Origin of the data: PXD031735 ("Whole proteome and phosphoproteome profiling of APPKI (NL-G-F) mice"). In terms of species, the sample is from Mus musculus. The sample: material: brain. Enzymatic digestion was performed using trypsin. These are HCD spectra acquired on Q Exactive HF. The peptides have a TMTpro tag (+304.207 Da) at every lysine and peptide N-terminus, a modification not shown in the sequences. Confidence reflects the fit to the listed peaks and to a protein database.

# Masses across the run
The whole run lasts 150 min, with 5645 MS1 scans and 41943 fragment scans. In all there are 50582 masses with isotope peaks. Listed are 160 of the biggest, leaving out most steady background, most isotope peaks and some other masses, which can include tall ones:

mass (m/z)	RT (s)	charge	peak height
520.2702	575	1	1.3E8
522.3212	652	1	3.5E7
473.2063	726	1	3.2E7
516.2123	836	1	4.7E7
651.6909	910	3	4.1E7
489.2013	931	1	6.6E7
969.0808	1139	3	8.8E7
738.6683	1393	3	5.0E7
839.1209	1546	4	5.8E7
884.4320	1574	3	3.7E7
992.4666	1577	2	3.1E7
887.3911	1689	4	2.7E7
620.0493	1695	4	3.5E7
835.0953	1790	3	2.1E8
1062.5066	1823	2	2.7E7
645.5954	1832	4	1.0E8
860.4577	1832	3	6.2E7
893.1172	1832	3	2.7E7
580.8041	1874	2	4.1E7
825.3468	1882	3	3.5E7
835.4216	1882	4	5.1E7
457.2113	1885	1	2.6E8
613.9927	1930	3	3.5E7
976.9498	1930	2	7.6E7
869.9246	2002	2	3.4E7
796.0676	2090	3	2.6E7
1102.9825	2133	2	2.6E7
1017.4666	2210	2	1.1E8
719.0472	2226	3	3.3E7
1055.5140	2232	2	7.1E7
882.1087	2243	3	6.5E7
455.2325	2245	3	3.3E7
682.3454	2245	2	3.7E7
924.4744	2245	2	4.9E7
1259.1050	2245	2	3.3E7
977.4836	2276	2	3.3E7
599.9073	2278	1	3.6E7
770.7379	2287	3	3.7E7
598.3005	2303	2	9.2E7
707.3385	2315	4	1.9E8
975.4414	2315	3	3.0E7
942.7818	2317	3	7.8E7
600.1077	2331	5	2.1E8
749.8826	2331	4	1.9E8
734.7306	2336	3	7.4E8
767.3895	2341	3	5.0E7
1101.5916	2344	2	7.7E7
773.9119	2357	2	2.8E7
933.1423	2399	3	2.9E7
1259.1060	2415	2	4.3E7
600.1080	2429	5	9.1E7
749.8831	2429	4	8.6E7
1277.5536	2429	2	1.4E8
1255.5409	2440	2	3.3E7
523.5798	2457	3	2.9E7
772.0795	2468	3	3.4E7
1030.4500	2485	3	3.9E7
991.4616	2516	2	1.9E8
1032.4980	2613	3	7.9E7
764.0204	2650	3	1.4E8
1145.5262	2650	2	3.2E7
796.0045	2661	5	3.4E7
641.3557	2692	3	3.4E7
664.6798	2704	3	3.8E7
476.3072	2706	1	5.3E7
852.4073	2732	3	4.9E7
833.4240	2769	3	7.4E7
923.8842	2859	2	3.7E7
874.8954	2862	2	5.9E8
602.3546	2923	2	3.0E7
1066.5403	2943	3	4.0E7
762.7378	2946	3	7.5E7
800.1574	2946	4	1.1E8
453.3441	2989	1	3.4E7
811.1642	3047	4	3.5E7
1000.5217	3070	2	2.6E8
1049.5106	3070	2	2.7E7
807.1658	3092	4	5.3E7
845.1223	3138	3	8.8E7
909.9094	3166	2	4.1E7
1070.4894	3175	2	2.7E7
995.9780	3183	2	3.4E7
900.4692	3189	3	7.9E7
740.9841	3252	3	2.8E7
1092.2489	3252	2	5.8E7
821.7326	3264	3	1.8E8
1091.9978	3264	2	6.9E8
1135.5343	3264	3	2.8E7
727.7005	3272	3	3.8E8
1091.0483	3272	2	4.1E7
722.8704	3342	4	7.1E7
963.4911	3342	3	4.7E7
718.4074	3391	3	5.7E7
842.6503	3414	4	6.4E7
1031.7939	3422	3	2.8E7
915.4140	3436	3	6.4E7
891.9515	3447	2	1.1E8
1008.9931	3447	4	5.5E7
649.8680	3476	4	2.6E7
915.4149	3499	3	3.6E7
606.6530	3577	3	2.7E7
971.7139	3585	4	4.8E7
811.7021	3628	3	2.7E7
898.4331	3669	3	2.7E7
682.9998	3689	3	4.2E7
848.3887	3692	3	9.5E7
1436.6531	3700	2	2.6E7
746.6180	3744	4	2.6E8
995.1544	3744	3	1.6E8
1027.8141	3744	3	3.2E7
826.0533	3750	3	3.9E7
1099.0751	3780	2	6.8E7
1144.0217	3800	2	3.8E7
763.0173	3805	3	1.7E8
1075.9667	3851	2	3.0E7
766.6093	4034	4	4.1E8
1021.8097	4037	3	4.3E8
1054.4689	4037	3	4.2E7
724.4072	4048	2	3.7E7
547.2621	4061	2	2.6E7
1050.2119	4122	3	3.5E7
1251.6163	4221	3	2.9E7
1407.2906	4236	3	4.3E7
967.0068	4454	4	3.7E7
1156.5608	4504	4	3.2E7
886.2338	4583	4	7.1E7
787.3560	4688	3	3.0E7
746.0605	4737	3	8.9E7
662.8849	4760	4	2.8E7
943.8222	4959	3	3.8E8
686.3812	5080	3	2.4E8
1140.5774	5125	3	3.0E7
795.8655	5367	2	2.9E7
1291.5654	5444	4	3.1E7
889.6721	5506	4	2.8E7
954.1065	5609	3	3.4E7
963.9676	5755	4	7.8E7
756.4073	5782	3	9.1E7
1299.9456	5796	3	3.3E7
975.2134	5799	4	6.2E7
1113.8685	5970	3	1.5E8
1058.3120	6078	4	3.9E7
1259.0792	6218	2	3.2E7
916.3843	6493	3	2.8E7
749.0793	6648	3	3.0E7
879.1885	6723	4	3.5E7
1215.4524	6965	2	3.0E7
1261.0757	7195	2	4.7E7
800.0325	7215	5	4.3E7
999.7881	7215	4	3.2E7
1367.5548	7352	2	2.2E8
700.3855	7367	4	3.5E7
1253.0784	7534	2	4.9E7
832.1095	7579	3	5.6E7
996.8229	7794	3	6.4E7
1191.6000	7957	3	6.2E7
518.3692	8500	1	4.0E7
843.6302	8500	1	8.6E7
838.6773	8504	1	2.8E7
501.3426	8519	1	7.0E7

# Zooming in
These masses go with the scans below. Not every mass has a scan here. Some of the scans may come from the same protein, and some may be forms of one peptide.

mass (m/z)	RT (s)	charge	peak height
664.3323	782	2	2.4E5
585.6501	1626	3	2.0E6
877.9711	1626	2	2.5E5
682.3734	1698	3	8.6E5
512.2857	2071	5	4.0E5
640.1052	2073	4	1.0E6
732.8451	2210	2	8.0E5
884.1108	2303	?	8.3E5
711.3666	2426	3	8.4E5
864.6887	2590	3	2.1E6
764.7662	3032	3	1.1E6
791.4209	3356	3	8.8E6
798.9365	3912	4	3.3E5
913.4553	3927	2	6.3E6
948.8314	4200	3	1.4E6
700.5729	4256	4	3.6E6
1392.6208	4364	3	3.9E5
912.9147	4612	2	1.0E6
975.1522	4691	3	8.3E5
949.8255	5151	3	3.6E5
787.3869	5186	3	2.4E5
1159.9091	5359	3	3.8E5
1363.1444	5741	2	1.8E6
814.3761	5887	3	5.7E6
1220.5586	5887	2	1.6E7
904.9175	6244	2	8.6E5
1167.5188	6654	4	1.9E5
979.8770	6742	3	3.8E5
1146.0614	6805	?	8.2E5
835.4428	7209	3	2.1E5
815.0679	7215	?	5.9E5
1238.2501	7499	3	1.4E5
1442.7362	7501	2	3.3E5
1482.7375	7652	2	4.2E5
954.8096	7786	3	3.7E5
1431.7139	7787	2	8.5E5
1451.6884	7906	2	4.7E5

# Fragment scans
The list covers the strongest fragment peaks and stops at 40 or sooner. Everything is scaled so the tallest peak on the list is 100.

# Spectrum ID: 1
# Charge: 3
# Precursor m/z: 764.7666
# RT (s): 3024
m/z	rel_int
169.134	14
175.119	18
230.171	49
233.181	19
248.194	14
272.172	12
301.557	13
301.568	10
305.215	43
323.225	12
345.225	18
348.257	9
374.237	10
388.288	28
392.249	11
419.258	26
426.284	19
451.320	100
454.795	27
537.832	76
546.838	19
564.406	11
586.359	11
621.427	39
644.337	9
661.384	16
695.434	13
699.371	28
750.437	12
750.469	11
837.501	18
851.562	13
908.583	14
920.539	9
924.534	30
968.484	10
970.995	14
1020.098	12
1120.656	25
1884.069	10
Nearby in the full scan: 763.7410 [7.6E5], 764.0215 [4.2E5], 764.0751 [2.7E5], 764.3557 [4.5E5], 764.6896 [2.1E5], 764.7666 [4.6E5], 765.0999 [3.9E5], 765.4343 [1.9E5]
Possible identities:
1. NKGPS[Phospho]PVSSEGIK (0.99)
Peak identities:
451.320: y1
537.832: b5-H3PO4++
305.215: whole tag
621.427: y3
924.534: y6
454.795: b3++
419.258: b1
1120.656: y8
426.284: b2++
837.501: y5
908.583: b3
851.562: b2
750.469: y4
586.359: b6-H3PO4++
564.406: y2
644.337: y9++

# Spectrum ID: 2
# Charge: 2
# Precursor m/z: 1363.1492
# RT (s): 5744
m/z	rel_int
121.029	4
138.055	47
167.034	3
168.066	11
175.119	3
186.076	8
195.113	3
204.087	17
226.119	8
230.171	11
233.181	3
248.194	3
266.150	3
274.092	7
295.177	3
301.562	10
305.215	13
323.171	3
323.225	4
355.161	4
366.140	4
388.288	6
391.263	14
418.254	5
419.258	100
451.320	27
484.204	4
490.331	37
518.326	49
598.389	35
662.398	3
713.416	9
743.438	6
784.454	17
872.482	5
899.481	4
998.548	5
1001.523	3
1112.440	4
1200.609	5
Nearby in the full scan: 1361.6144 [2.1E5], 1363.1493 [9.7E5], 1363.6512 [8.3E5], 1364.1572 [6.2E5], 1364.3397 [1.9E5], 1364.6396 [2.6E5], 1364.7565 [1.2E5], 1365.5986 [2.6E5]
Possible identities:
1. NVPQEES[Phospho]LEDSDVDADFK (0.95)
Peak identities:
419.258: b1
518.326: b2
490.331: a2
598.389: y2
451.320: y1
784.454: y4
391.263: a1
305.215: whole tag
713.416: y3
226.119: PQ internal
743.438: b4
998.548: y6
1200.609: y8
872.482: b5
899.481: y5
484.204: PQEE internal
355.161: PQE internal
1001.523: b6

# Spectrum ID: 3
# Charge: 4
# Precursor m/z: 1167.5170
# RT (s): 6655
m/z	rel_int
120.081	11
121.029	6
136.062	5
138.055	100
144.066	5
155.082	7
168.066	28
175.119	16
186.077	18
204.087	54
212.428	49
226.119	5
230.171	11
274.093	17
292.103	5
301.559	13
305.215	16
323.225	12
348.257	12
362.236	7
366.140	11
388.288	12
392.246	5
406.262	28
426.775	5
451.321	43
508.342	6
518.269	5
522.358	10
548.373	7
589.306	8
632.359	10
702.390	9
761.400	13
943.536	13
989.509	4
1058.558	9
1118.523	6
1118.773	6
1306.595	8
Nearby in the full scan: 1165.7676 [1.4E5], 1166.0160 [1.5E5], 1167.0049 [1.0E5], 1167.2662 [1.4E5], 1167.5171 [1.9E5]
Possible identities:
1. TPEELDDSDFETEDFDVRS[Phospho]RTS[Phospho]VQTEDDQLIAGQSAR at M+1 (0.10)
2. TPEELDDSDFET[Phospho]EDFDVRSRTS[Phospho]VQTEDDQLIAGQSAR at M+1 (0.10)
3. TPEELDDSDFET[Phospho]EDFDVRS[Phospho]RTSVQTEDDQLIAGQSAR at M+1 (0.10)
4. TPEELDDSDFETEDFDVRSRTS[Phospho]VQT[Phospho]EDDQLIAGQSAR at M+1 (0.10)
5. none of these (0.60)
Peak identities, taking the likeliest candidate:
406.262: b1
305.215: whole tag
175.119: y1
761.400: b4
943.536: y9
120.081: F immonium
632.359: b3
1058.558: y10
702.390: y7
1306.595: b9
589.306: y6
518.269: y5
989.509: b6

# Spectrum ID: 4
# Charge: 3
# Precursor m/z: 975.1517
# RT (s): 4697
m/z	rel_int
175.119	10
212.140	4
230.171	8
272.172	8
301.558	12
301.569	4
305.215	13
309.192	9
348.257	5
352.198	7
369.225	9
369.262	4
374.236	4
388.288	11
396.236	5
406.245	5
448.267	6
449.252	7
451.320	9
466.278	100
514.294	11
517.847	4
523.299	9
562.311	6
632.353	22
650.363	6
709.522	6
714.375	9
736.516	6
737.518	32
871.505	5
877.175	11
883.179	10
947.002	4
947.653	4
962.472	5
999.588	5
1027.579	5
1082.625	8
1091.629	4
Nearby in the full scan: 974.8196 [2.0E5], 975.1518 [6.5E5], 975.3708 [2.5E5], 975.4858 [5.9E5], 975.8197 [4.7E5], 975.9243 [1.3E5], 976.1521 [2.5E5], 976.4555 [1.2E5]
Possible identities:
1. KPLSVS[Phospho]PS[Phospho]TDGLRSPS[Phospho]PPPR (0.15)
2. KPLSVS[Phospho]PST[Phospho]DGLRSPS[Phospho]PPPR (0.10)
3. KPLSVS[Phospho]PS[Phospho]TDGLRS[Phospho]PSPPPR (0.10)
4. KPLSVS[Phospho]PST[Phospho]DGLRS[Phospho]PSPPPR (0.10)
5. none of these (0.55)
Peak identities, taking the likeliest candidate:
466.278: y4
737.518: b1
632.353: y6-H3PO4
305.215: whole tag
175.119: y1
523.299: y10-H3PO4++
369.225: y3
272.172: y2
352.198: y3-NH3
449.252: y4-NH3
448.267: y4-H2O
709.522: a1
947.653: b3
517.847: b4++
369.262: b1++

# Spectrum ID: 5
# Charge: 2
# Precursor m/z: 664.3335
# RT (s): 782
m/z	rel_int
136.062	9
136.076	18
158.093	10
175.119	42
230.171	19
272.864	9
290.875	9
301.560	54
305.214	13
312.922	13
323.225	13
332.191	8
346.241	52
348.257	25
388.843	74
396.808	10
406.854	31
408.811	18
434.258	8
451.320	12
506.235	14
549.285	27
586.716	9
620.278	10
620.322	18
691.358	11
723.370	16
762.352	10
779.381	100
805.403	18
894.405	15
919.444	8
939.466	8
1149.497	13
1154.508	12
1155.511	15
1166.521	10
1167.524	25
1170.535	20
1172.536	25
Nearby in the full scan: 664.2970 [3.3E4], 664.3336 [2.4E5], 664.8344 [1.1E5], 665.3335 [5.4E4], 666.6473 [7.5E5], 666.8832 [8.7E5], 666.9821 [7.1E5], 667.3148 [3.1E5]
Possible identities:
1. EDAANNYAR (0.99)
Peak identities:
779.381: y7
175.119: y1
549.285: b2
620.322: b3
136.076: Y immonium
805.403: b5
894.405: y8
506.235: y4-NH3
305.214: whole tag
691.358: b4
620.278: y5-NH3
158.093: y1-NH3
762.352: y7-NH3
434.258: b1
919.444: b6

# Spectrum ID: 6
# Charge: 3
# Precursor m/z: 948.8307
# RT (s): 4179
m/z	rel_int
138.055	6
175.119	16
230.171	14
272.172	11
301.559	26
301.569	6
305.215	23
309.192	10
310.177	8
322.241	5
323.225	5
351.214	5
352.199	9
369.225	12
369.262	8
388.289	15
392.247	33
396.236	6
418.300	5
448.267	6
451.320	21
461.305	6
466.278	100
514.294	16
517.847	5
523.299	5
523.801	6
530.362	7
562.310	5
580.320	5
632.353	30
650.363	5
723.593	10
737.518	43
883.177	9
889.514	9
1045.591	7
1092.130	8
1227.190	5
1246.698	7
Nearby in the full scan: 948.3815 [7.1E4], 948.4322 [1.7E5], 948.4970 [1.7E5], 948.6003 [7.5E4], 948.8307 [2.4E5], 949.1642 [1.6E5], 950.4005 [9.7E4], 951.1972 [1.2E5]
Possible identities:
1. KPLSVS[Phospho]PSTDGLRSPS[Phospho]PPPR at M+1 (0.20)
2. KPLSVS[Phospho]PSTDGLRS[Phospho]PSPPPR at M+1 (0.20)
3. KPLSVSPS[Phospho]TDGLRSPS[Phospho]PPPR at M+1 (0.15)
4. KPLSVSPS[Phospho]TDGLRS[Phospho]PSPPPR at M+1 (0.10)
5. none of these (0.35)
Peak identities, taking the likeliest candidate:
466.278: y4
737.518: b1
632.353: y6-H3PO4
305.215: whole tag
175.119: y1
369.225: y3
272.172: y2
352.199: y3-NH3
369.262: b1++
1045.591: y10-H3PO4
448.267: y4-H2O
523.801: y10-H3PO4++ M+1
517.847: b4++
523.299: y10-H3PO4++
351.214: y3-H2O

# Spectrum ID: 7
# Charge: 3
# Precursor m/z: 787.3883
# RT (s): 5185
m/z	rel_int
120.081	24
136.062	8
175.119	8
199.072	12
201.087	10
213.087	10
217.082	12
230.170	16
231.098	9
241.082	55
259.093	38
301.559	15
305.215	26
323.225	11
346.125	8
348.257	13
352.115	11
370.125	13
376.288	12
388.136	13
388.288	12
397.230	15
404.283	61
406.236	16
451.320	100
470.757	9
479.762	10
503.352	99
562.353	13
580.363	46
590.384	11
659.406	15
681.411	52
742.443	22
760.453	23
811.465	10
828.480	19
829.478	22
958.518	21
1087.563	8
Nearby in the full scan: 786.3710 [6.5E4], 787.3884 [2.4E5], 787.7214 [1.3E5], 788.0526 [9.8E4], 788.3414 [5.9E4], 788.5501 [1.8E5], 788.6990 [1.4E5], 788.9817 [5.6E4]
Possible identities:
1. VVSS[Phospho]TSEEEEAFTEK (0.60)
2. VVSST[Phospho]SEEEEAFTEK (0.20)
3. VVSSTS[Phospho]EEEEAFTEK (0.20)
Peak identities, taking the likeliest candidate:
451.320: y1
503.352: b2
404.283: b1
241.082: EE-H2O internal
681.411: y3
580.363: y2
259.093: EE internal
305.215: whole tag
120.081: F immonium
760.453: b5-H3PO4
828.480: y4
659.406: b4-H3PO4
562.353: y2-H2O
388.136: EEE internal
370.125: EEE-H2O internal
376.288: a1
217.082: SE internal
199.072: SE-H2O internal
590.384: b3
213.087: TE-H2O internal
201.087: EA internal
231.098: TE internal
346.125: SEE internal

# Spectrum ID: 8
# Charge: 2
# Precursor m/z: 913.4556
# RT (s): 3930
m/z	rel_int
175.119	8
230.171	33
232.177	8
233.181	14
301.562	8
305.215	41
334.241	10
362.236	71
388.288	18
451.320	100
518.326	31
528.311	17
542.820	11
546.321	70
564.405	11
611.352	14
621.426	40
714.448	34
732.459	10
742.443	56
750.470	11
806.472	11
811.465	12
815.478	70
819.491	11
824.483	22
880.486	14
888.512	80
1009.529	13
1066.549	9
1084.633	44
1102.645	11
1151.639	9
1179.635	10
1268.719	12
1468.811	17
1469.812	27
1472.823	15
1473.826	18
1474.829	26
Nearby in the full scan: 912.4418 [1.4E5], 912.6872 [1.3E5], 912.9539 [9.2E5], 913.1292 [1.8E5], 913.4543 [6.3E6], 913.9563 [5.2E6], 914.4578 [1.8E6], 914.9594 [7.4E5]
Relative to scan 1, this peptide measures about 466.38 Da lighter. The peaks in common include that scan's y1, y2, y3 and y4.
Possible identities:
1. GPSPVS[Phospho]S[Phospho]EGIK (0.95)
Peak identities:
451.320: y1
362.236: b1
546.321: b3
742.443: b5
305.215: whole tag
621.426: y3
714.448: a5
518.326: a3
528.311: b3-H2O
811.465: b6-H3PO4
750.470: y4
819.491: y5-H3PO4
564.405: y2
732.459: y4-H2O
334.241: a1

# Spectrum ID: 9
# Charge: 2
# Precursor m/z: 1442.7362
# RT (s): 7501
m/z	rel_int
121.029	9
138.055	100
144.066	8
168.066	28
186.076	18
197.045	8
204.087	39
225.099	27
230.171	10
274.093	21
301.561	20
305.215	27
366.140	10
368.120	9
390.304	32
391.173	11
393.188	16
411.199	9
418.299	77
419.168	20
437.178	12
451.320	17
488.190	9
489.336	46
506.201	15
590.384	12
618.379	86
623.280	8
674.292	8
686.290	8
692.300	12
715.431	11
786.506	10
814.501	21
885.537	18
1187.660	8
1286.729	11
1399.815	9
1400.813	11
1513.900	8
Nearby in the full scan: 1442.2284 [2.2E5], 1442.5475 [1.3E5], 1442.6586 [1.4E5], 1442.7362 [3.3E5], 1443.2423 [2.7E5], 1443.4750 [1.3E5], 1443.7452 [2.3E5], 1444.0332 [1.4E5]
Possible identities:
1. LAEPVASSQVLIVAAAAPTS[Phospho]PDHSPA at M+1 (0.80)
2. LAEPVASSQVLIVAAAAPT[Phospho]SPDHSPA at M+1 (0.05)
3. none of these (0.15)
Peak identities, taking the likeliest candidate:
618.379: b3
418.299: b1
489.336: b2
390.304: a1
305.215: whole tag
225.099: HS internal
814.501: b5
885.537: b6
393.188: y4-H2O
437.178: PDHS internal
590.384: a3
692.300: y7-H3PO4
1400.813: b11 M+1
1286.729: b10
715.431: b4
786.506: a5
1399.815: b11
411.199: y4
623.280: y6
1187.660: b9

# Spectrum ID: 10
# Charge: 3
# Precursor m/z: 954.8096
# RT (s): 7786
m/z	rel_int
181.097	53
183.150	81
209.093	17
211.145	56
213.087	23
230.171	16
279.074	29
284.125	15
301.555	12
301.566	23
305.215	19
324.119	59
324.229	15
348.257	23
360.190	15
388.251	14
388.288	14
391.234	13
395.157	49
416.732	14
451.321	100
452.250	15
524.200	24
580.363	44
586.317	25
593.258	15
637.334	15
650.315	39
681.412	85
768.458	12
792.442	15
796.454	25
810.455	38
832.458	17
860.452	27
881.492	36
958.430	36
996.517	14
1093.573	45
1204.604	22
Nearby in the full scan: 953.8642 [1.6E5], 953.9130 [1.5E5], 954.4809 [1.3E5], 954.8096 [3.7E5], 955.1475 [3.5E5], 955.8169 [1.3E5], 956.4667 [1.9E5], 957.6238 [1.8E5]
Possible identities:
1. M[Oxidation]ES[Phospho]PIPILPLPT[Phospho]PDAETEK (0.99)
Peak identities:
451.321: y1
681.412: y3
183.150: PI-CO internal
211.145: PI internal
1093.573: y7
580.363: y2
650.315: b3-H3PO4
810.455: y4
881.492: y5
958.430: b5
279.074: PT[Phospho] internal
860.452: b5-H3PO4
213.087: PD internal
305.215: whole tag
452.250: b1
792.442: y4-H2O
324.229: IPI internal
284.125: PDA internal
637.334: y9-H3PO4++
996.517: y6

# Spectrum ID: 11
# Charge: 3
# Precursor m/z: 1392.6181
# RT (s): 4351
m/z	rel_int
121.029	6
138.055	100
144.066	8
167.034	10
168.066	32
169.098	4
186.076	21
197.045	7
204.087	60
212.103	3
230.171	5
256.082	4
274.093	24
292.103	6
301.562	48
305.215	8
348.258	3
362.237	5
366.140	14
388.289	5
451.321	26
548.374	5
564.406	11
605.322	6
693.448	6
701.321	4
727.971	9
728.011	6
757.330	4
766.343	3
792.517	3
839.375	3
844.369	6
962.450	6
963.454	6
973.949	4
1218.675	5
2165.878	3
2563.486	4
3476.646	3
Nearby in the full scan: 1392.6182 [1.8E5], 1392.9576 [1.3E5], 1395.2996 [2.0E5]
Possible identities:
1. GQDNQDSSHQESSLQQEAGEDSVS[Phospho]S[Phospho]GETVELK at M+2 (0.05)
2. GQDNQDSSHQESSLQQEAGEDS[Phospho]VSS[Phospho]GETVELK at M+2 (0.05)
3. GQDNQDSSHQESSLQQEAGEDSVS[Phospho]SGET[Phospho]VELK at M+2 (0.05)
4. GQDNQDSSHQES[Phospho]SLQQEAGEDSVSS[Phospho]GETVELK at M+2 (0.05)
5. none of these (0.80)
Peak identities, taking the likeliest candidate:
451.321: y1
564.406: y2
305.215: whole tag
963.454: b6 M+1
605.322: b3
693.448: y3
962.450: b6
362.237: b1
701.321: b10++
757.330: b11-NH3++
792.517: y4

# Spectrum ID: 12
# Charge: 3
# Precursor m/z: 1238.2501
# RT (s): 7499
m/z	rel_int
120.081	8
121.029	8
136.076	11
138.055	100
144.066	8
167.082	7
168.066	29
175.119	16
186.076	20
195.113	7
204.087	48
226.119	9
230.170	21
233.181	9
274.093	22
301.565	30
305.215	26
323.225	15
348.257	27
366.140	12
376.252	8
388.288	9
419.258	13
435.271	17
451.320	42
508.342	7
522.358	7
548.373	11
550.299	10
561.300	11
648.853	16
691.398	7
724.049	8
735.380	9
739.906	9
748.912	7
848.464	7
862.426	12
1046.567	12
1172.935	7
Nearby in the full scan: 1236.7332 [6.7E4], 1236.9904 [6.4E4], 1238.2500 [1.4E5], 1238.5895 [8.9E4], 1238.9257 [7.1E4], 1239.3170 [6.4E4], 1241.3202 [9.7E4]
Possible identities:
1. GQEQNPRLS[Phospho]ISLPSYES[Phospho]LTGLDEATPTSTR at M+1 (0.15)
2. GQEQNPRLS[Phospho]ISLPSYESLT[Phospho]GLDEATPTSTR at M+1 (0.15)
3. GQEQNPRLS[Phospho]ISLPS[Phospho]YESLTGLDEATPTSTR at M+1 (0.10)
4. GQEQNPRLS[Phospho]ISLPSY[Phospho]ESLTGLDEATPTSTR at M+1 (0.10)
5. none of these (0.50)
Peak identities, taking the likeliest candidate:
305.215: whole tag
648.853: b9-H3PO4++
175.119: y1
862.426: y8
136.076: Y immonium
561.300: y5
748.912: b11-H3PO4++

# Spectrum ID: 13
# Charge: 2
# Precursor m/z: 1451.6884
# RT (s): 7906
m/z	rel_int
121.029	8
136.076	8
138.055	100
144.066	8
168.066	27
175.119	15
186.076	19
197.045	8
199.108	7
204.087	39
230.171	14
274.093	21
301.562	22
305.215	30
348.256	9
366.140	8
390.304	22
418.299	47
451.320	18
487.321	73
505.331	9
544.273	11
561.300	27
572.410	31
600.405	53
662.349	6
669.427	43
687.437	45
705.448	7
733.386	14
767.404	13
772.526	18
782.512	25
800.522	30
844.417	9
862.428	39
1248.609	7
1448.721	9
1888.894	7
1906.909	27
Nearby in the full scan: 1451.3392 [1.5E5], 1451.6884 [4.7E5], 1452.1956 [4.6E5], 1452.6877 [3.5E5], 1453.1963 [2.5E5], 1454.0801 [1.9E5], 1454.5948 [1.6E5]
Possible identities:
1. LS[Phospho]ISLPS[Phospho]YESLTGLDEATPTSTR (0.75)
2. LS[Phospho]ISLPSYES[Phospho]LTGLDEATPTSTR (0.10)
3. LS[Phospho]ISLPSY[Phospho]ESLTGLDEATPTSTR (0.10)
Peak identities, taking the likeliest candidate:
487.321: b2-H3PO4
600.405: b3-H3PO4
418.299: b1
687.437: b4-H3PO4
862.428: y8
305.215: whole tag
800.522: b5-H3PO4
1906.909: y18-H3PO4
561.300: y5
390.304: a1
175.119: y1
733.386: y7
767.404: b4-H2O
544.273: y5-NH3
1448.721: y14
844.417: y8-H2O
136.076: Y immonium
1248.609: y12
199.108: TP internal
662.349: y6

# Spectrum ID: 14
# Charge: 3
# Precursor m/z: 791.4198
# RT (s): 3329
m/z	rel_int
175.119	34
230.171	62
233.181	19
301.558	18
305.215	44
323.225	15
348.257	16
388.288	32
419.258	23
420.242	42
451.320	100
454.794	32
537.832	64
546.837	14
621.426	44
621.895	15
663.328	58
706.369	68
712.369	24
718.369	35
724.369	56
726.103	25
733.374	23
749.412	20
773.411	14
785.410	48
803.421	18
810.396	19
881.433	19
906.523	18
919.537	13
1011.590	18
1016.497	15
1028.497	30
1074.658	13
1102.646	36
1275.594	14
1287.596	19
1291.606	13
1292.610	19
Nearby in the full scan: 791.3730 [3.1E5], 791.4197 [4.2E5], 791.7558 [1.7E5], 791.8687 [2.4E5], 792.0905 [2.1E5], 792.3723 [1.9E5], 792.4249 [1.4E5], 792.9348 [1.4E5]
Relative to scan 1, the neutral mass is about 79.96 Da heavier. Recurring here: that scan's b1, b3++, y1 and y3.
Possible identities:
1. NKGPS[Phospho]PVS[Phospho]SEGIK (0.50)
2. NKGPS[Phospho]PVSS[Phospho]EGIK (0.50)
Peak identities, taking the likeliest candidate:
451.320: y1
537.832: b5-H3PO4++
785.410: prec-H2O+++
305.215: whole tag
621.426: y3
1102.646: y8-H3PO4
454.794: b3++
712.369: y11-H3PO4++
419.258: b1
906.523: y6-H3PO4
1074.658: b5-H3PO4

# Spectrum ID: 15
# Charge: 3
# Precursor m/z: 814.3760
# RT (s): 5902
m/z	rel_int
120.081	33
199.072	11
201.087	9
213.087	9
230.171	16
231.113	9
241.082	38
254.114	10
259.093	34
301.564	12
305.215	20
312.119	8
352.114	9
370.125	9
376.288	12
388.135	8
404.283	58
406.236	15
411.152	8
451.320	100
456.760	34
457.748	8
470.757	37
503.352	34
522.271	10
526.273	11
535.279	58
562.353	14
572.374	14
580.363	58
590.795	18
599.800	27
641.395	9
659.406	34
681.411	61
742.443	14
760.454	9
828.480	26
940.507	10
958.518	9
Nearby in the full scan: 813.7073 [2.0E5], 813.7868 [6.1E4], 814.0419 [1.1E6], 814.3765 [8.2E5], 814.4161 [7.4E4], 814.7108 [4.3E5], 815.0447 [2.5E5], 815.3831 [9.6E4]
Possible identities:
1. VVS[Phospho]STS[Phospho]EEEEAFTEK at M+1 (0.75)
2. VVSS[Phospho]TS[Phospho]EEEEAFTEK at M+1 (0.15)
3. VVSST[Phospho]S[Phospho]EEEEAFTEK at M+1 (0.05)
Peak identities, taking the likeliest candidate:
451.320: y1
681.411: y3
404.283: b1
580.363: y2
241.082: EE-H2O internal
503.352: b2
659.406: b4-H3PO4
259.093: EE internal
120.081: F immonium
828.480: y4
305.215: whole tag
562.353: y2-H2O
572.374: b3-H3PO4
376.288: a1
760.454: b5-H3PO4
370.125: EEE-H2O internal
201.087: EA internal
388.135: EEE internal

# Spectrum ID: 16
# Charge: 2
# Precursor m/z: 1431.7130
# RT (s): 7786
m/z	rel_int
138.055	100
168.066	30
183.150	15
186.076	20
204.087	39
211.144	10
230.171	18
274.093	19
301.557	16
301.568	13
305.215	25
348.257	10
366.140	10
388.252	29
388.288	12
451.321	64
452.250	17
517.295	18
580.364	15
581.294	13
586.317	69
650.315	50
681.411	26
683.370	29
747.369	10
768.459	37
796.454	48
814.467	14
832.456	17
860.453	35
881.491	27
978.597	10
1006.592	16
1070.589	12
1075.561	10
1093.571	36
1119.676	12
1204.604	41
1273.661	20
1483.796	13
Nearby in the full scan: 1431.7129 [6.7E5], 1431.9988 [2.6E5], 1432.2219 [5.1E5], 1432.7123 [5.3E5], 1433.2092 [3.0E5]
The same neutral mass as scan 10, at another charge and at about the same time. Recurring here: that scan's b1, y1, y2, y3, y5 and y7.
Possible identities:
1. M[Oxidation]ES[Phospho]PIPILPLPT[Phospho]PDAETEK (0.99)
Peak identities:
451.321: y1
650.315: b3-H3PO4
1093.571: y7
860.453: b5-H3PO4
881.491: y5
681.411: y3
305.215: whole tag
1273.661: y9-H3PO4
517.295: b2-CH4SO
452.250: b1
580.364: y2
1483.796: y11-H3PO4
581.294: b2
1070.589: b7-H3PO4
1075.561: y7-H2O
747.369: b4-H3PO4

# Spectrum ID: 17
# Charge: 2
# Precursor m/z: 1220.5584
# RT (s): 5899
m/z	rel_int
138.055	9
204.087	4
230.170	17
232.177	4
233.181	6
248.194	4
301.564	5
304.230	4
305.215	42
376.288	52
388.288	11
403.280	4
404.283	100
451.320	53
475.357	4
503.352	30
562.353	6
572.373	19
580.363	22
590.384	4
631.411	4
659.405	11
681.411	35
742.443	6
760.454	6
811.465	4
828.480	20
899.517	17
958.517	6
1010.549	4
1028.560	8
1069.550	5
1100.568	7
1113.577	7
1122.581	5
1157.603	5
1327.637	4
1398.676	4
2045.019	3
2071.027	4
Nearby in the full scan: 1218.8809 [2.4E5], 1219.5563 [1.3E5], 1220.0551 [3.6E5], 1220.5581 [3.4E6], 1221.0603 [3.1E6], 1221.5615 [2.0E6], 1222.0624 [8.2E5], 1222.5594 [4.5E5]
Possible identities:
1. VVSS[Phospho]TS[Phospho]EEEEAFTEK (0.65)
2. VVSST[Phospho]S[Phospho]EEEEAFTEK (0.20)
3. VVS[Phospho]STS[Phospho]EEEEAFTEK (0.10)
Peak identities, taking the likeliest candidate:
404.283: b1
451.320: y1
376.288: a1
305.215: whole tag
681.411: y3
503.352: b2
580.363: y2
828.480: y4
572.373: b3-H2O
899.517: y5
659.405: b4-H3PO4
1028.560: y6
760.454: b5-H3PO4
562.353: y2-H2O
1157.603: y7
475.357: a2
1010.549: y6-H2O
590.384: b3

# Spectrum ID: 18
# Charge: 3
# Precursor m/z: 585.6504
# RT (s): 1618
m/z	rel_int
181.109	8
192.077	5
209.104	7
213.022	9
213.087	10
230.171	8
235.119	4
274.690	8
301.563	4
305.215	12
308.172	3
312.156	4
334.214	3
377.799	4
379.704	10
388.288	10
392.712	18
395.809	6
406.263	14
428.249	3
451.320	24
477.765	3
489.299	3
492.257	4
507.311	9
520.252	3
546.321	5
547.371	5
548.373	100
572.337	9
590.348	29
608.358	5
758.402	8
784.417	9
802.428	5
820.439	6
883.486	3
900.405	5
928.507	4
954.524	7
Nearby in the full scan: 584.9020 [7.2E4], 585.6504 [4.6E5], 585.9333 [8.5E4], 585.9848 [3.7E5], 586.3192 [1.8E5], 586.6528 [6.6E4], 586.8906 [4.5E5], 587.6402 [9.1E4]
Possible identities:
1. TTT[Phospho]PDVAHPK (0.98)
Peak identities:
548.373: y2
590.348: b3-H3PO4
451.320: y1
406.263: b1
305.215: whole tag
213.087: PD internal
507.311: b2
274.690: y2++
181.109: AH-CO internal
209.104: AH internal
802.428: b5-H3PO4
900.405: b5
235.119: HP internal
312.156: PDV internal
308.172: VAH internal
520.252: PDVAH internal
489.299: b2-H2O

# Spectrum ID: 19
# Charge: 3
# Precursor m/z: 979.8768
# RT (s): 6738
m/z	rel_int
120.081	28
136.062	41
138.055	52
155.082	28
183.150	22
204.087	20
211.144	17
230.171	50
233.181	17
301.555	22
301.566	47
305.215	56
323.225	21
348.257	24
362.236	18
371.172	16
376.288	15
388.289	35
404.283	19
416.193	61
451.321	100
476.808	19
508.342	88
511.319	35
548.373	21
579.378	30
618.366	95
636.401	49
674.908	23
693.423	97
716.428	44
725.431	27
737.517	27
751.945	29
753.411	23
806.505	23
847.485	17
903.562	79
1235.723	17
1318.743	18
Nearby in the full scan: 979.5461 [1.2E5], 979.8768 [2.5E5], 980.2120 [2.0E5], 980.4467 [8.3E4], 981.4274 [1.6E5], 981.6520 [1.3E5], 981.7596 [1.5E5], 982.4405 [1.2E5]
Possible identities:
1. KSQS[Phospho]VDITAPGFNPLGGAGK at M+1 (0.98)
Peak identities:
451.321: y1
693.423: y5
618.366: b6-H3PO4++
508.342: y2
903.562: y7
416.193: PGFN internal
305.215: whole tag
636.401: y4
511.319: b4-H3PO4++
579.378: y3
120.081: F immonium
155.082: PG internal
737.517: b1
725.431: b8-H3PO4++
806.505: y6
674.908: b7-H3PO4++
183.150: PL-CO internal
476.808: b3++
1318.743: y11
211.144: PL internal
1235.723: b6-H3PO4

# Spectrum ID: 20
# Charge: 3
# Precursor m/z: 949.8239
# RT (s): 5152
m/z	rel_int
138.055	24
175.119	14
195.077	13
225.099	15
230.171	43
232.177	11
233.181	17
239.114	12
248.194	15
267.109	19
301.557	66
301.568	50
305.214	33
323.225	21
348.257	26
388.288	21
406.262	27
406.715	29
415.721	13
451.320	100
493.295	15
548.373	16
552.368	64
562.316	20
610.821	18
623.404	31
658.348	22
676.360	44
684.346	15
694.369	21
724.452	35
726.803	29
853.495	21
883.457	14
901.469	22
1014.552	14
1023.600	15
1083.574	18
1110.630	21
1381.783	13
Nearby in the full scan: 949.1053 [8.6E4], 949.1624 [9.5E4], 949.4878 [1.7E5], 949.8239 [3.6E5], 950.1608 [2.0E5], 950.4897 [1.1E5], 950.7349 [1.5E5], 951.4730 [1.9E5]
Possible identities:
1. TSS[Phospho]NPGALSHETGLSGLETATK at M+1 (0.95)
Peak identities:
451.320: y1
552.368: y2
676.360: b4-H3PO4
724.452: y4
305.214: whole tag
623.404: y3
406.262: b1
901.469: b7-H3PO4
853.495: y5
1110.630: y8
562.316: b3-H3PO4
267.109: HE internal
225.099: SH internal
684.346: b11-H3PO4++
493.295: b2
1023.600: y7
1014.552: b8-H3PO4
1381.783: y11
239.114: HE-CO internal

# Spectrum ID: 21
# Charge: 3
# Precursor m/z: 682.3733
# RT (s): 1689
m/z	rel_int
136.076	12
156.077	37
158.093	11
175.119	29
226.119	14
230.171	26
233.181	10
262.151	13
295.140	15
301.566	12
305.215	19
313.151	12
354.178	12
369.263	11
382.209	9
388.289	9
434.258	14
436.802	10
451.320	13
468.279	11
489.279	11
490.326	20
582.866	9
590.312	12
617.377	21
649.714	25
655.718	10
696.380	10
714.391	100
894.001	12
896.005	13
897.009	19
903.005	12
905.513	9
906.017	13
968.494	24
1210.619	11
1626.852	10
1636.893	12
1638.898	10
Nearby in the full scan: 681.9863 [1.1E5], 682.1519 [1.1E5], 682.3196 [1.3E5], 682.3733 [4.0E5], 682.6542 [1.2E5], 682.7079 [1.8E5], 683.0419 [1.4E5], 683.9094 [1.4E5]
Possible identities:
1. KLEGQS[Phospho]PQQVSR (0.99)
Peak identities:
714.391: y6
175.119: y1
649.714: prec-H3PO4+++
968.494: y9-H3PO4
617.377: b6-H3PO4++
490.326: b3++
305.215: whole tag
226.119: PQ internal
262.151: y2
354.178: PQQ internal
1210.619: y11-H3PO4
489.279: y4
369.263: b1++
158.093: y1-NH3
696.380: y6-H2O
582.866: b5++

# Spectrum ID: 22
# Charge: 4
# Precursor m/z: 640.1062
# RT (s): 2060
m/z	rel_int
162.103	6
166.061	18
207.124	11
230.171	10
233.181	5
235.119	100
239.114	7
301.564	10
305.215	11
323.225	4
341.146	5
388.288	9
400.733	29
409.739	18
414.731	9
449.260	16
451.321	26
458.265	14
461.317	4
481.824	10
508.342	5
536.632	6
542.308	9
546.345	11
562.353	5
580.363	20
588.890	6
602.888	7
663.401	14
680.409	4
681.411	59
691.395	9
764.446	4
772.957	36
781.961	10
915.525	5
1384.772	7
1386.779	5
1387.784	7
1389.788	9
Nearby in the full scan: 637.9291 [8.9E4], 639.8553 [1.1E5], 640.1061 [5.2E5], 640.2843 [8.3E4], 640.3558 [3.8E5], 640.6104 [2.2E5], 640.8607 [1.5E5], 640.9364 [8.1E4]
Possible identities:
1. RKS[Phospho]ELPQDPHTEK (0.99)
Peak identities:
235.119: PH internal
681.411: y3
772.957: b8-H3PO4++
400.733: y4-H2O++
451.321: y1
580.363: y2
409.739: y4++
449.260: y5-H2O++
663.401: y3-H2O
458.265: y5++
305.215: whole tag
207.124: PH-CO internal
546.345: b4-H3PO4++
481.824: b3-H3PO4++
691.395: b6-H2O++
602.888: b5-H3PO4++
239.114: HT internal
341.146: PQD internal
915.525: y5
562.353: y2-H2O
461.317: b1

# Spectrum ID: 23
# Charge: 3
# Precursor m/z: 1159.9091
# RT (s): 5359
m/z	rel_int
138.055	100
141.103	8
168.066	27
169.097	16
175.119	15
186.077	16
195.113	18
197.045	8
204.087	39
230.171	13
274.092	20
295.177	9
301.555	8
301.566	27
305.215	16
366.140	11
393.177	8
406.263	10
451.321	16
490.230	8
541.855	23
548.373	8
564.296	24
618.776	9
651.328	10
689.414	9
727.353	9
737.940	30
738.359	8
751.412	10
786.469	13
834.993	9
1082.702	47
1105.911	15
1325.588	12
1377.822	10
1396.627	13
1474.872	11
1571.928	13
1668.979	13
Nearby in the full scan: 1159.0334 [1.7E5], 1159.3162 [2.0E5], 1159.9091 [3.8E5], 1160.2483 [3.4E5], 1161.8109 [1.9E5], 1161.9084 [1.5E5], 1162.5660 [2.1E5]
Possible identities:
1. SGDSSGSGSGGGGAAPAFPPPPES[Phospho]PPALRPK (0.90)
Peak identities:
1082.702: y7
737.940: y11-H3PO4++
564.296: b3
541.855: y7++
305.215: whole tag
451.321: y1
786.469: y12-H3PO4++
1396.627: b15
1668.979: y13-H3PO4
1571.928: y12-H3PO4
1325.588: b14
1474.872: y11-H3PO4
651.328: b4
1377.822: y10-H3PO4
689.414: y10-H3PO4++
834.993: y13-H3PO4++
738.359: b5
548.373: y2

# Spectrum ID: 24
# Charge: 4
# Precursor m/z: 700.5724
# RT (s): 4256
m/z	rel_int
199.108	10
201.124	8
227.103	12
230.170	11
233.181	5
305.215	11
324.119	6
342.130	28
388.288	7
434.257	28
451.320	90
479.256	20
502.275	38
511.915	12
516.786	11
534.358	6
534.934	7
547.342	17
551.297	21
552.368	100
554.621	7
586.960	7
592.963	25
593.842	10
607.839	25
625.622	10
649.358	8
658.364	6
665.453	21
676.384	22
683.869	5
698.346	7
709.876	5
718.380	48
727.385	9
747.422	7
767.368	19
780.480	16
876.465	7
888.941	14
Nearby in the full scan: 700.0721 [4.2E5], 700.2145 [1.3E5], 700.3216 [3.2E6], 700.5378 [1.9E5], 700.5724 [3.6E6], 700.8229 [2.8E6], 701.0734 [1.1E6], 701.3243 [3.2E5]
Possible identities:
1. EIDVDRS[Phospho]GTMNSY[Phospho]EMRK (0.30)
2. EIDVDRS[Phospho]GTMNS[Phospho]YEMRK (0.15)
3. EIDVDRS[Phospho]GT[Phospho]MNSYEMRK (0.10)
4. EIDVDRSGTMNS[Phospho]Y[Phospho]EMRK (0.05)
5. none of these (0.40)
Peak identities, taking the likeliest candidate:
451.320: y1
434.257: b1
551.297: b7-H3PO4++
547.342: b2
516.786: b6++
305.215: whole tag
876.465: b5

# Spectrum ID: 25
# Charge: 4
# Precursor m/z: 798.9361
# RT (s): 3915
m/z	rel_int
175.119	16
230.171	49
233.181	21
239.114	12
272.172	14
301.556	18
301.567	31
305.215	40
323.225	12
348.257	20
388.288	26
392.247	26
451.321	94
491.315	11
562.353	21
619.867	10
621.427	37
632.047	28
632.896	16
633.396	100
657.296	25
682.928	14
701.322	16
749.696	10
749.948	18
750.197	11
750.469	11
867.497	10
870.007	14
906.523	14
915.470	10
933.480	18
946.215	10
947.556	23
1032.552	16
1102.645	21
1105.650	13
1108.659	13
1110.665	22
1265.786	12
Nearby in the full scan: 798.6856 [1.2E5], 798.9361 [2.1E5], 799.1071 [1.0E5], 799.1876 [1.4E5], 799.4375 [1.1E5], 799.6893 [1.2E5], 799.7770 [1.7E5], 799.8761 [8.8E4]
Possible identities:
1. SVAEKN[Deamidated]KGPS[Phospho]PVS[Phospho]SEGIK at M+1 (0.85)
2. none of these (0.15)
Peak identities:
451.321: y1
305.215: whole tag
621.427: y3
392.247: b1
1102.645: y8-H3PO4
562.353: b3
906.523: y6-H3PO4
750.469: y4
491.315: b2
619.867: b6++

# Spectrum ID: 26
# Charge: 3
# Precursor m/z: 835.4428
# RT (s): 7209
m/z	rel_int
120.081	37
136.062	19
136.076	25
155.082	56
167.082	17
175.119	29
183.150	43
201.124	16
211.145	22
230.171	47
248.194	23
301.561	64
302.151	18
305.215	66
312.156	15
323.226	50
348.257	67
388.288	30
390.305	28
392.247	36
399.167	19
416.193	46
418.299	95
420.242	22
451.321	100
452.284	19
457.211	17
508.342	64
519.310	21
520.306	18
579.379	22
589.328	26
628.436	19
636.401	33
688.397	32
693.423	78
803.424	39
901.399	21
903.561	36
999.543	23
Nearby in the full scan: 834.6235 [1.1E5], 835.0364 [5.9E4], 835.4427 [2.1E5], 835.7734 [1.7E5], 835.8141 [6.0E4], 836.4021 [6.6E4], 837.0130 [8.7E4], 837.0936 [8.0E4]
Possible identities:
1. SQS[Phospho]VDITAPGFNPLGGAGK (0.99)
Peak identities:
451.321: y1
693.423: y5
305.215: whole tag
508.342: y2
416.193: PGFN internal
803.424: b5-H3PO4
120.081: F immonium
903.561: y7
392.247: b1
636.401: y4
688.397: b4-H3PO4
589.328: b3-H3PO4
579.379: y3
901.399: b5
452.284: y7++
302.151: PGF internal
520.306: b2

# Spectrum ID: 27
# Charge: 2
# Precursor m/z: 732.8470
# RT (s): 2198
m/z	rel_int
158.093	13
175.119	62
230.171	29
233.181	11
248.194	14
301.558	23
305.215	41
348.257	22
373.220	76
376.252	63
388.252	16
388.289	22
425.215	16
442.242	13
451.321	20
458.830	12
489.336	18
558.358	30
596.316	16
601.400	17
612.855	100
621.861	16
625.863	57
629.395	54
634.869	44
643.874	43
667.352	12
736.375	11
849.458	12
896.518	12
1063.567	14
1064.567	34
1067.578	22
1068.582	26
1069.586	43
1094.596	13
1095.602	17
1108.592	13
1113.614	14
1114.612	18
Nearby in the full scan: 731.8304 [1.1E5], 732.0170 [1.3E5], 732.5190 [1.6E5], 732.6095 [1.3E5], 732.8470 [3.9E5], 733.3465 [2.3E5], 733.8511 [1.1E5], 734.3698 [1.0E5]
Possible identities:
1. AIS[Phospho]APTS[Phospho]PTR (0.95)
Peak identities:
373.220: y3
376.252: b1
175.119: y1
629.395: b4-H3PO4
305.215: whole tag
558.358: b3-H3PO4
348.257: a1
489.336: b2
158.093: y1-NH3
442.242: y4-H3PO4

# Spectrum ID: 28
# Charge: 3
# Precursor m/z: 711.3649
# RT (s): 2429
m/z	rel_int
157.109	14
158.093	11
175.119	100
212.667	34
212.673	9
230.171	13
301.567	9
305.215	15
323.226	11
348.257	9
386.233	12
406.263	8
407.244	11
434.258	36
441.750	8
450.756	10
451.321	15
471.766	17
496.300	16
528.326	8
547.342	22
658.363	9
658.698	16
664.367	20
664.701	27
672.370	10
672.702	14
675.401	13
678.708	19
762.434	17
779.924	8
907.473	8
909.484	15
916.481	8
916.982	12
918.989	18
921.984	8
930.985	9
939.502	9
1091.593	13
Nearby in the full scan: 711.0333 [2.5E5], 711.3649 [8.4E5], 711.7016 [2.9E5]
Possible identities:
1. EIQSITDES[Phospho]RGSIRR at M+1 (0.50)
2. EIQSITDESRGS[Phospho]IRR at M+1 (0.40)
Peak identities, taking the likeliest candidate:
175.119: y1
434.258: b1
547.342: b2
471.766: y8-H3PO4++
762.434: b4
305.215: whole tag
157.109: y1-H2O
1091.593: b7
675.401: b3
158.093: y1-NH3
407.244: y7-H3PO4++
406.263: a1

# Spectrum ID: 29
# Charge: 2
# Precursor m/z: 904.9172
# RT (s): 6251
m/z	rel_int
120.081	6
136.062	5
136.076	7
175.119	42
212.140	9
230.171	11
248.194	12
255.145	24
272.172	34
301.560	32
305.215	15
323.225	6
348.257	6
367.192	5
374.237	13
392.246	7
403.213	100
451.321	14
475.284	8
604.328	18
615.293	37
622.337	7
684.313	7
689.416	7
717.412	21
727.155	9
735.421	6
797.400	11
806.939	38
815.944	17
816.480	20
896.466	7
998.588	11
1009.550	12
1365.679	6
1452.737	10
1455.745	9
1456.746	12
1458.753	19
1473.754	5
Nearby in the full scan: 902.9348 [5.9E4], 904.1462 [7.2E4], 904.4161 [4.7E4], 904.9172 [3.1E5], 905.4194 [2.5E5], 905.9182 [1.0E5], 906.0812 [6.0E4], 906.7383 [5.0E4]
Possible identities:
1. ST[Phospho]ELVLS[Phospho]PDMPR (0.75)
2. S[Phospho]TELVLS[Phospho]PDMPR (0.25)
Peak identities, taking the likeliest candidate:
403.213: y3
175.119: y1
615.293: y5
272.172: y2
255.145: y2-NH3
717.412: b4-H3PO4
816.480: b5-H3PO4
604.328: b3-H3PO4
305.215: whole tag
1009.550: y9-H3PO4
797.400: y7-H3PO4
475.284: b2-H3PO4
392.246: b1
896.466: y8-H3PO4
684.313: y6-H3PO4

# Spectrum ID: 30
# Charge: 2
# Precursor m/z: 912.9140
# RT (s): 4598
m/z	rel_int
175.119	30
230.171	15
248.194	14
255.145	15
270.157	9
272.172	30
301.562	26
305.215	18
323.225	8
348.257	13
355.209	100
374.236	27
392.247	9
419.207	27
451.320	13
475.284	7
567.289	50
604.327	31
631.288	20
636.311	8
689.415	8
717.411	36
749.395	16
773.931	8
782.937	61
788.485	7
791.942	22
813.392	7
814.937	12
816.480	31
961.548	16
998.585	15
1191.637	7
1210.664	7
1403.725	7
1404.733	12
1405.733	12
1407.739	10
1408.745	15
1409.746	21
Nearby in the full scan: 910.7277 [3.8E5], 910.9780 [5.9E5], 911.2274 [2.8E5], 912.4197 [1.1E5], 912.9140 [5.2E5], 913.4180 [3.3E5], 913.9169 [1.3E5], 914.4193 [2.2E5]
Possible identities:
1. ST[Phospho]ELVLS[Phospho]PDM[Oxidation]PR (0.85)
2. S[Phospho]TELVLS[Phospho]PDM[Oxidation]PR (0.10)
Peak identities, taking the likeliest candidate:
355.209: y3-CH4SO
567.289: y5-CH4SO
717.411: b4-H3PO4
816.480: b5-H3PO4
604.327: b3-H3PO4
175.119: y1
272.172: y2
419.207: y3
631.288: y5
305.215: whole tag
255.145: y2-NH3
392.247: b1
813.392: y7-H3PO4
475.284: b2-H3PO4

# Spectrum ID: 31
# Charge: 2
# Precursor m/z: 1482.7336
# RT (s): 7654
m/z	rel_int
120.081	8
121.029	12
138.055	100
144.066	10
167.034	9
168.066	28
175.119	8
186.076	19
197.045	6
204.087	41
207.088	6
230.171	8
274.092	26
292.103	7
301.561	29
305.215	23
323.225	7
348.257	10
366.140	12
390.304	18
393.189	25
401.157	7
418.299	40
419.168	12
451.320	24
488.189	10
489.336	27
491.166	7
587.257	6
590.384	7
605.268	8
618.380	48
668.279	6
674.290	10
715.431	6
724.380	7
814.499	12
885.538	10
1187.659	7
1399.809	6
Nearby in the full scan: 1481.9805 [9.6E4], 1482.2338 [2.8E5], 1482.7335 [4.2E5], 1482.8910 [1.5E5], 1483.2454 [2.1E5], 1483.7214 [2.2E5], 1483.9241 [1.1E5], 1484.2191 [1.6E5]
Possible identities:
1. LAEPVASSQVLIVAAAAPTS[Phospho]PDHS[Phospho]PA at M+1 (0.75)
2. LAEPVASSQVLIVAAAAPT[Phospho]SPDHS[Phospho]PA at M+1 (0.15)
3. none of these (0.10)
Peak identities, taking the likeliest candidate:
618.380: b3
418.299: b1
489.336: b2
393.189: y4-H3PO4
305.215: whole tag
390.304: a1
814.499: b5
885.538: b6
605.268: y6-H3PO4
590.384: a3
1187.659: b9
491.166: y4
715.431: b4
1399.809: b11

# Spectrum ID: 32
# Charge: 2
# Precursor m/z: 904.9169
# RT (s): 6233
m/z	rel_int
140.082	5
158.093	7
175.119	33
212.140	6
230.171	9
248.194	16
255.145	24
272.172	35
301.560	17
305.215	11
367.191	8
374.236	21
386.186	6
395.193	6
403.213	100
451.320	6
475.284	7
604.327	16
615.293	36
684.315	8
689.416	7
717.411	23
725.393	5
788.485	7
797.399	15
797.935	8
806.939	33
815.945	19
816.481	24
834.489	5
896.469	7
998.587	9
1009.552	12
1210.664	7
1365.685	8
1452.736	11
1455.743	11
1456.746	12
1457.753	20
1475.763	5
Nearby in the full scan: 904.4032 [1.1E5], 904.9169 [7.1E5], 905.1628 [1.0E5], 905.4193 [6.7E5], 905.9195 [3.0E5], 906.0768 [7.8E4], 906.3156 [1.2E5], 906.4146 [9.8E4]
Against scan 30, the neutral mass is about 15.99 Da lighter. The peaks in common include scan 30's y1 and y2. Moved by the same mass: scan 30's y3 to 403.213, y5 to 615.293.
Possible identities:
1. S[Phospho]TELVLS[Phospho]PDMPR (0.85)
2. ST[Phospho]ELVLS[Phospho]PDMPR (0.10)
Peak identities, taking the likeliest candidate:
403.213: y3
615.293: y5
272.172: y2
175.119: y1
255.145: y2-NH3
816.481: b5-H3PO4
717.411: b4-H3PO4
604.327: b3-H3PO4
797.399: y7-H3PO4
1009.552: y9-H3PO4
305.215: whole tag
684.315: y6-H3PO4
896.469: y8-H3PO4
475.284: b2-H3PO4
158.093: y1-NH3
386.186: y3-NH3

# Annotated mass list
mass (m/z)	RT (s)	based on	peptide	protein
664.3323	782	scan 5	EDAANNYAR	Tuba1a (or a close relative)
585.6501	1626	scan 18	TTT[Phospho]PDVAHPK	Oxr1
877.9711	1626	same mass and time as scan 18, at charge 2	TTT[Phospho]PDVAHPK	Oxr1
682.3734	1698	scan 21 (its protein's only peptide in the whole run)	KLEGQS[Phospho]PQQVSR	Tax1bp1 (rests on one peptide)
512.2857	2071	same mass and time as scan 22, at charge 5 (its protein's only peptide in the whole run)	RKS[Phospho]ELPQDPHTEK	Ppp2r5c (rests on one peptide)
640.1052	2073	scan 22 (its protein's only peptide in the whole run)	RKS[Phospho]ELPQDPHTEK	Ppp2r5c (rests on one peptide)
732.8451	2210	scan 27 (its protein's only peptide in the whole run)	AIS[Phospho]APTS[Phospho]PTR	Mief1 (rests on one peptide)
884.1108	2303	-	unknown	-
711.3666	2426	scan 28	EIQSITDES[Phospho]RGSIRR at M+1 (site uncertain)	Slc12a5
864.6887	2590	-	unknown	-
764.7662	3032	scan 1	NKGPS[Phospho]PVSSEGIK	Slc12a5
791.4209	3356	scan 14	NKGPS[Phospho]PVS[Phospho]SEGIK (site uncertain)	Slc12a5
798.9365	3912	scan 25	SVAEKN[Deamidated]KGPS[Phospho]PVS[Phospho]SEGIK at M+1	Slc12a5
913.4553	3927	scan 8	GPSPVS[Phospho]S[Phospho]EGIK	Slc12a5
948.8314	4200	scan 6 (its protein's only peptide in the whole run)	KPLSVS[Phospho]PSTDGLRSPS[Phospho]PPPR at M+1 (only a guess)	Sorbs2 (or a close relative), if the peptide is right (rests on one peptide)
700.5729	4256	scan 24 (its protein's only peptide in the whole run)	EIDVDRS[Phospho]GTMNSY[Phospho]EMRK (only a guess)	Capn2, if the peptide is right (rests on one peptide)
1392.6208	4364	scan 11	GQDNQDSSHQESSLQQEAGEDSVS[Phospho]S[Phospho]GETVELK at M+2 (only a guess)	Oxr1, if the peptide is right
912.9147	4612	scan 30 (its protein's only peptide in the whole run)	ST[Phospho]ELVLS[Phospho]PDM[Oxidation]PR (site uncertain)	Rb1cc1 (rests on one peptide)
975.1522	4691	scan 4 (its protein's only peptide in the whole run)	KPLSVS[Phospho]PS[Phospho]TDGLRSPS[Phospho]PPPR (only a guess)	Sorbs2 (or a close relative), if the peptide is right (rests on one peptide)
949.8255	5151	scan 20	TSS[Phospho]NPGALSHETGLSGLETATK at M+1	Oxr1
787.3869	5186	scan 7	VVSS[Phospho]TSEEEEAFTEK (site uncertain)	Oxr1
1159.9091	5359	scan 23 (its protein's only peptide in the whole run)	SGDSSGSGSGGGGAAPAFPPPPES[Phospho]PPALRPK	Cbarp (rests on one peptide)
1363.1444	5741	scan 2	NVPQEES[Phospho]LEDSDVDADFK	Kpna3
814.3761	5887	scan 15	VVS[Phospho]STS[Phospho]EEEEAFTEK at M+1 (site uncertain)	Oxr1
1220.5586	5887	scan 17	VVSS[Phospho]TS[Phospho]EEEEAFTEK (site uncertain)	Oxr1
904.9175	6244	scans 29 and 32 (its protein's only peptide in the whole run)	S[Phospho]TELVLS[Phospho]PDMPR (site uncertain)	Rb1cc1 (rests on one peptide)
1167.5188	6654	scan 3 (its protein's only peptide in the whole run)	TPEELDDSDFETEDFDVRS[Phospho]RTS[Phospho]VQTEDDQLIAGQSAR at M+1 (only a guess)	Ctnna1, if the peptide is right (rests on one peptide)
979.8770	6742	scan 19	KSQS[Phospho]VDITAPGFNPLGGAGK at M+1	Oxr1
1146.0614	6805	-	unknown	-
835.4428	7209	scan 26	SQS[Phospho]VDITAPGFNPLGGAGK	Oxr1
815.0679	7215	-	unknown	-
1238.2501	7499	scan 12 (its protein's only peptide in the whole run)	GQEQNPRLS[Phospho]ISLPSYES[Phospho]LTGLDEATPTSTR at M+1 (only a guess)	Tmem51, if the peptide is right (rests on one peptide)
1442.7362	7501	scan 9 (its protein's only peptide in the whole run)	LAEPVASSQVLIVAAAAPTS[Phospho]PDHSPA at M+1 (site uncertain)	Cbarp (rests on one peptide)
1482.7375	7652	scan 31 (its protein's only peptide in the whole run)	LAEPVASSQVLIVAAAAPTS[Phospho]PDHS[Phospho]PA at M+1 (site uncertain)	Cbarp (rests on one peptide)
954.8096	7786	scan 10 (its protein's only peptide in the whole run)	M[Oxidation]ES[Phospho]PIPILPLPT[Phospho]PDAETEK	Septin5 (rests on one peptide)
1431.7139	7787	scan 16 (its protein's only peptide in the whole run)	M[Oxidation]ES[Phospho]PIPILPLPT[Phospho]PDAETEK	Septin5 (rests on one peptide)
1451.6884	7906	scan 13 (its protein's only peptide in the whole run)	LS[Phospho]ISLPS[Phospho]YESLTGLDEATPTSTR (site uncertain)	Tmem51 (rests on one peptide)

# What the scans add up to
- Scans 1, 8, 14, 25 and 28: 4 peptides of Solute carrier family 12 member 5 (Slc12a5, Q91V14). These scans cover residues 952-966 and 1035-1052 of its 1138 residues.
- Scans 7, 15, 17, 18, 19, 20 and 26: 5 peptides of Oxidation resistance protein 1 (Oxr1, Q4KMM3). These scans cover residues 12-31, 174-183, 199-213 and 394-415 of its 866 residues. Scan 11 may belong here too.
- Scans 9, 23 and 31: 2 peptides of Voltage-dependent calcium channel beta subunit-associated regulatory protein (Cbarp, Q66L44). These scans cover residues 455-485 and 673-698 of its 698 residues.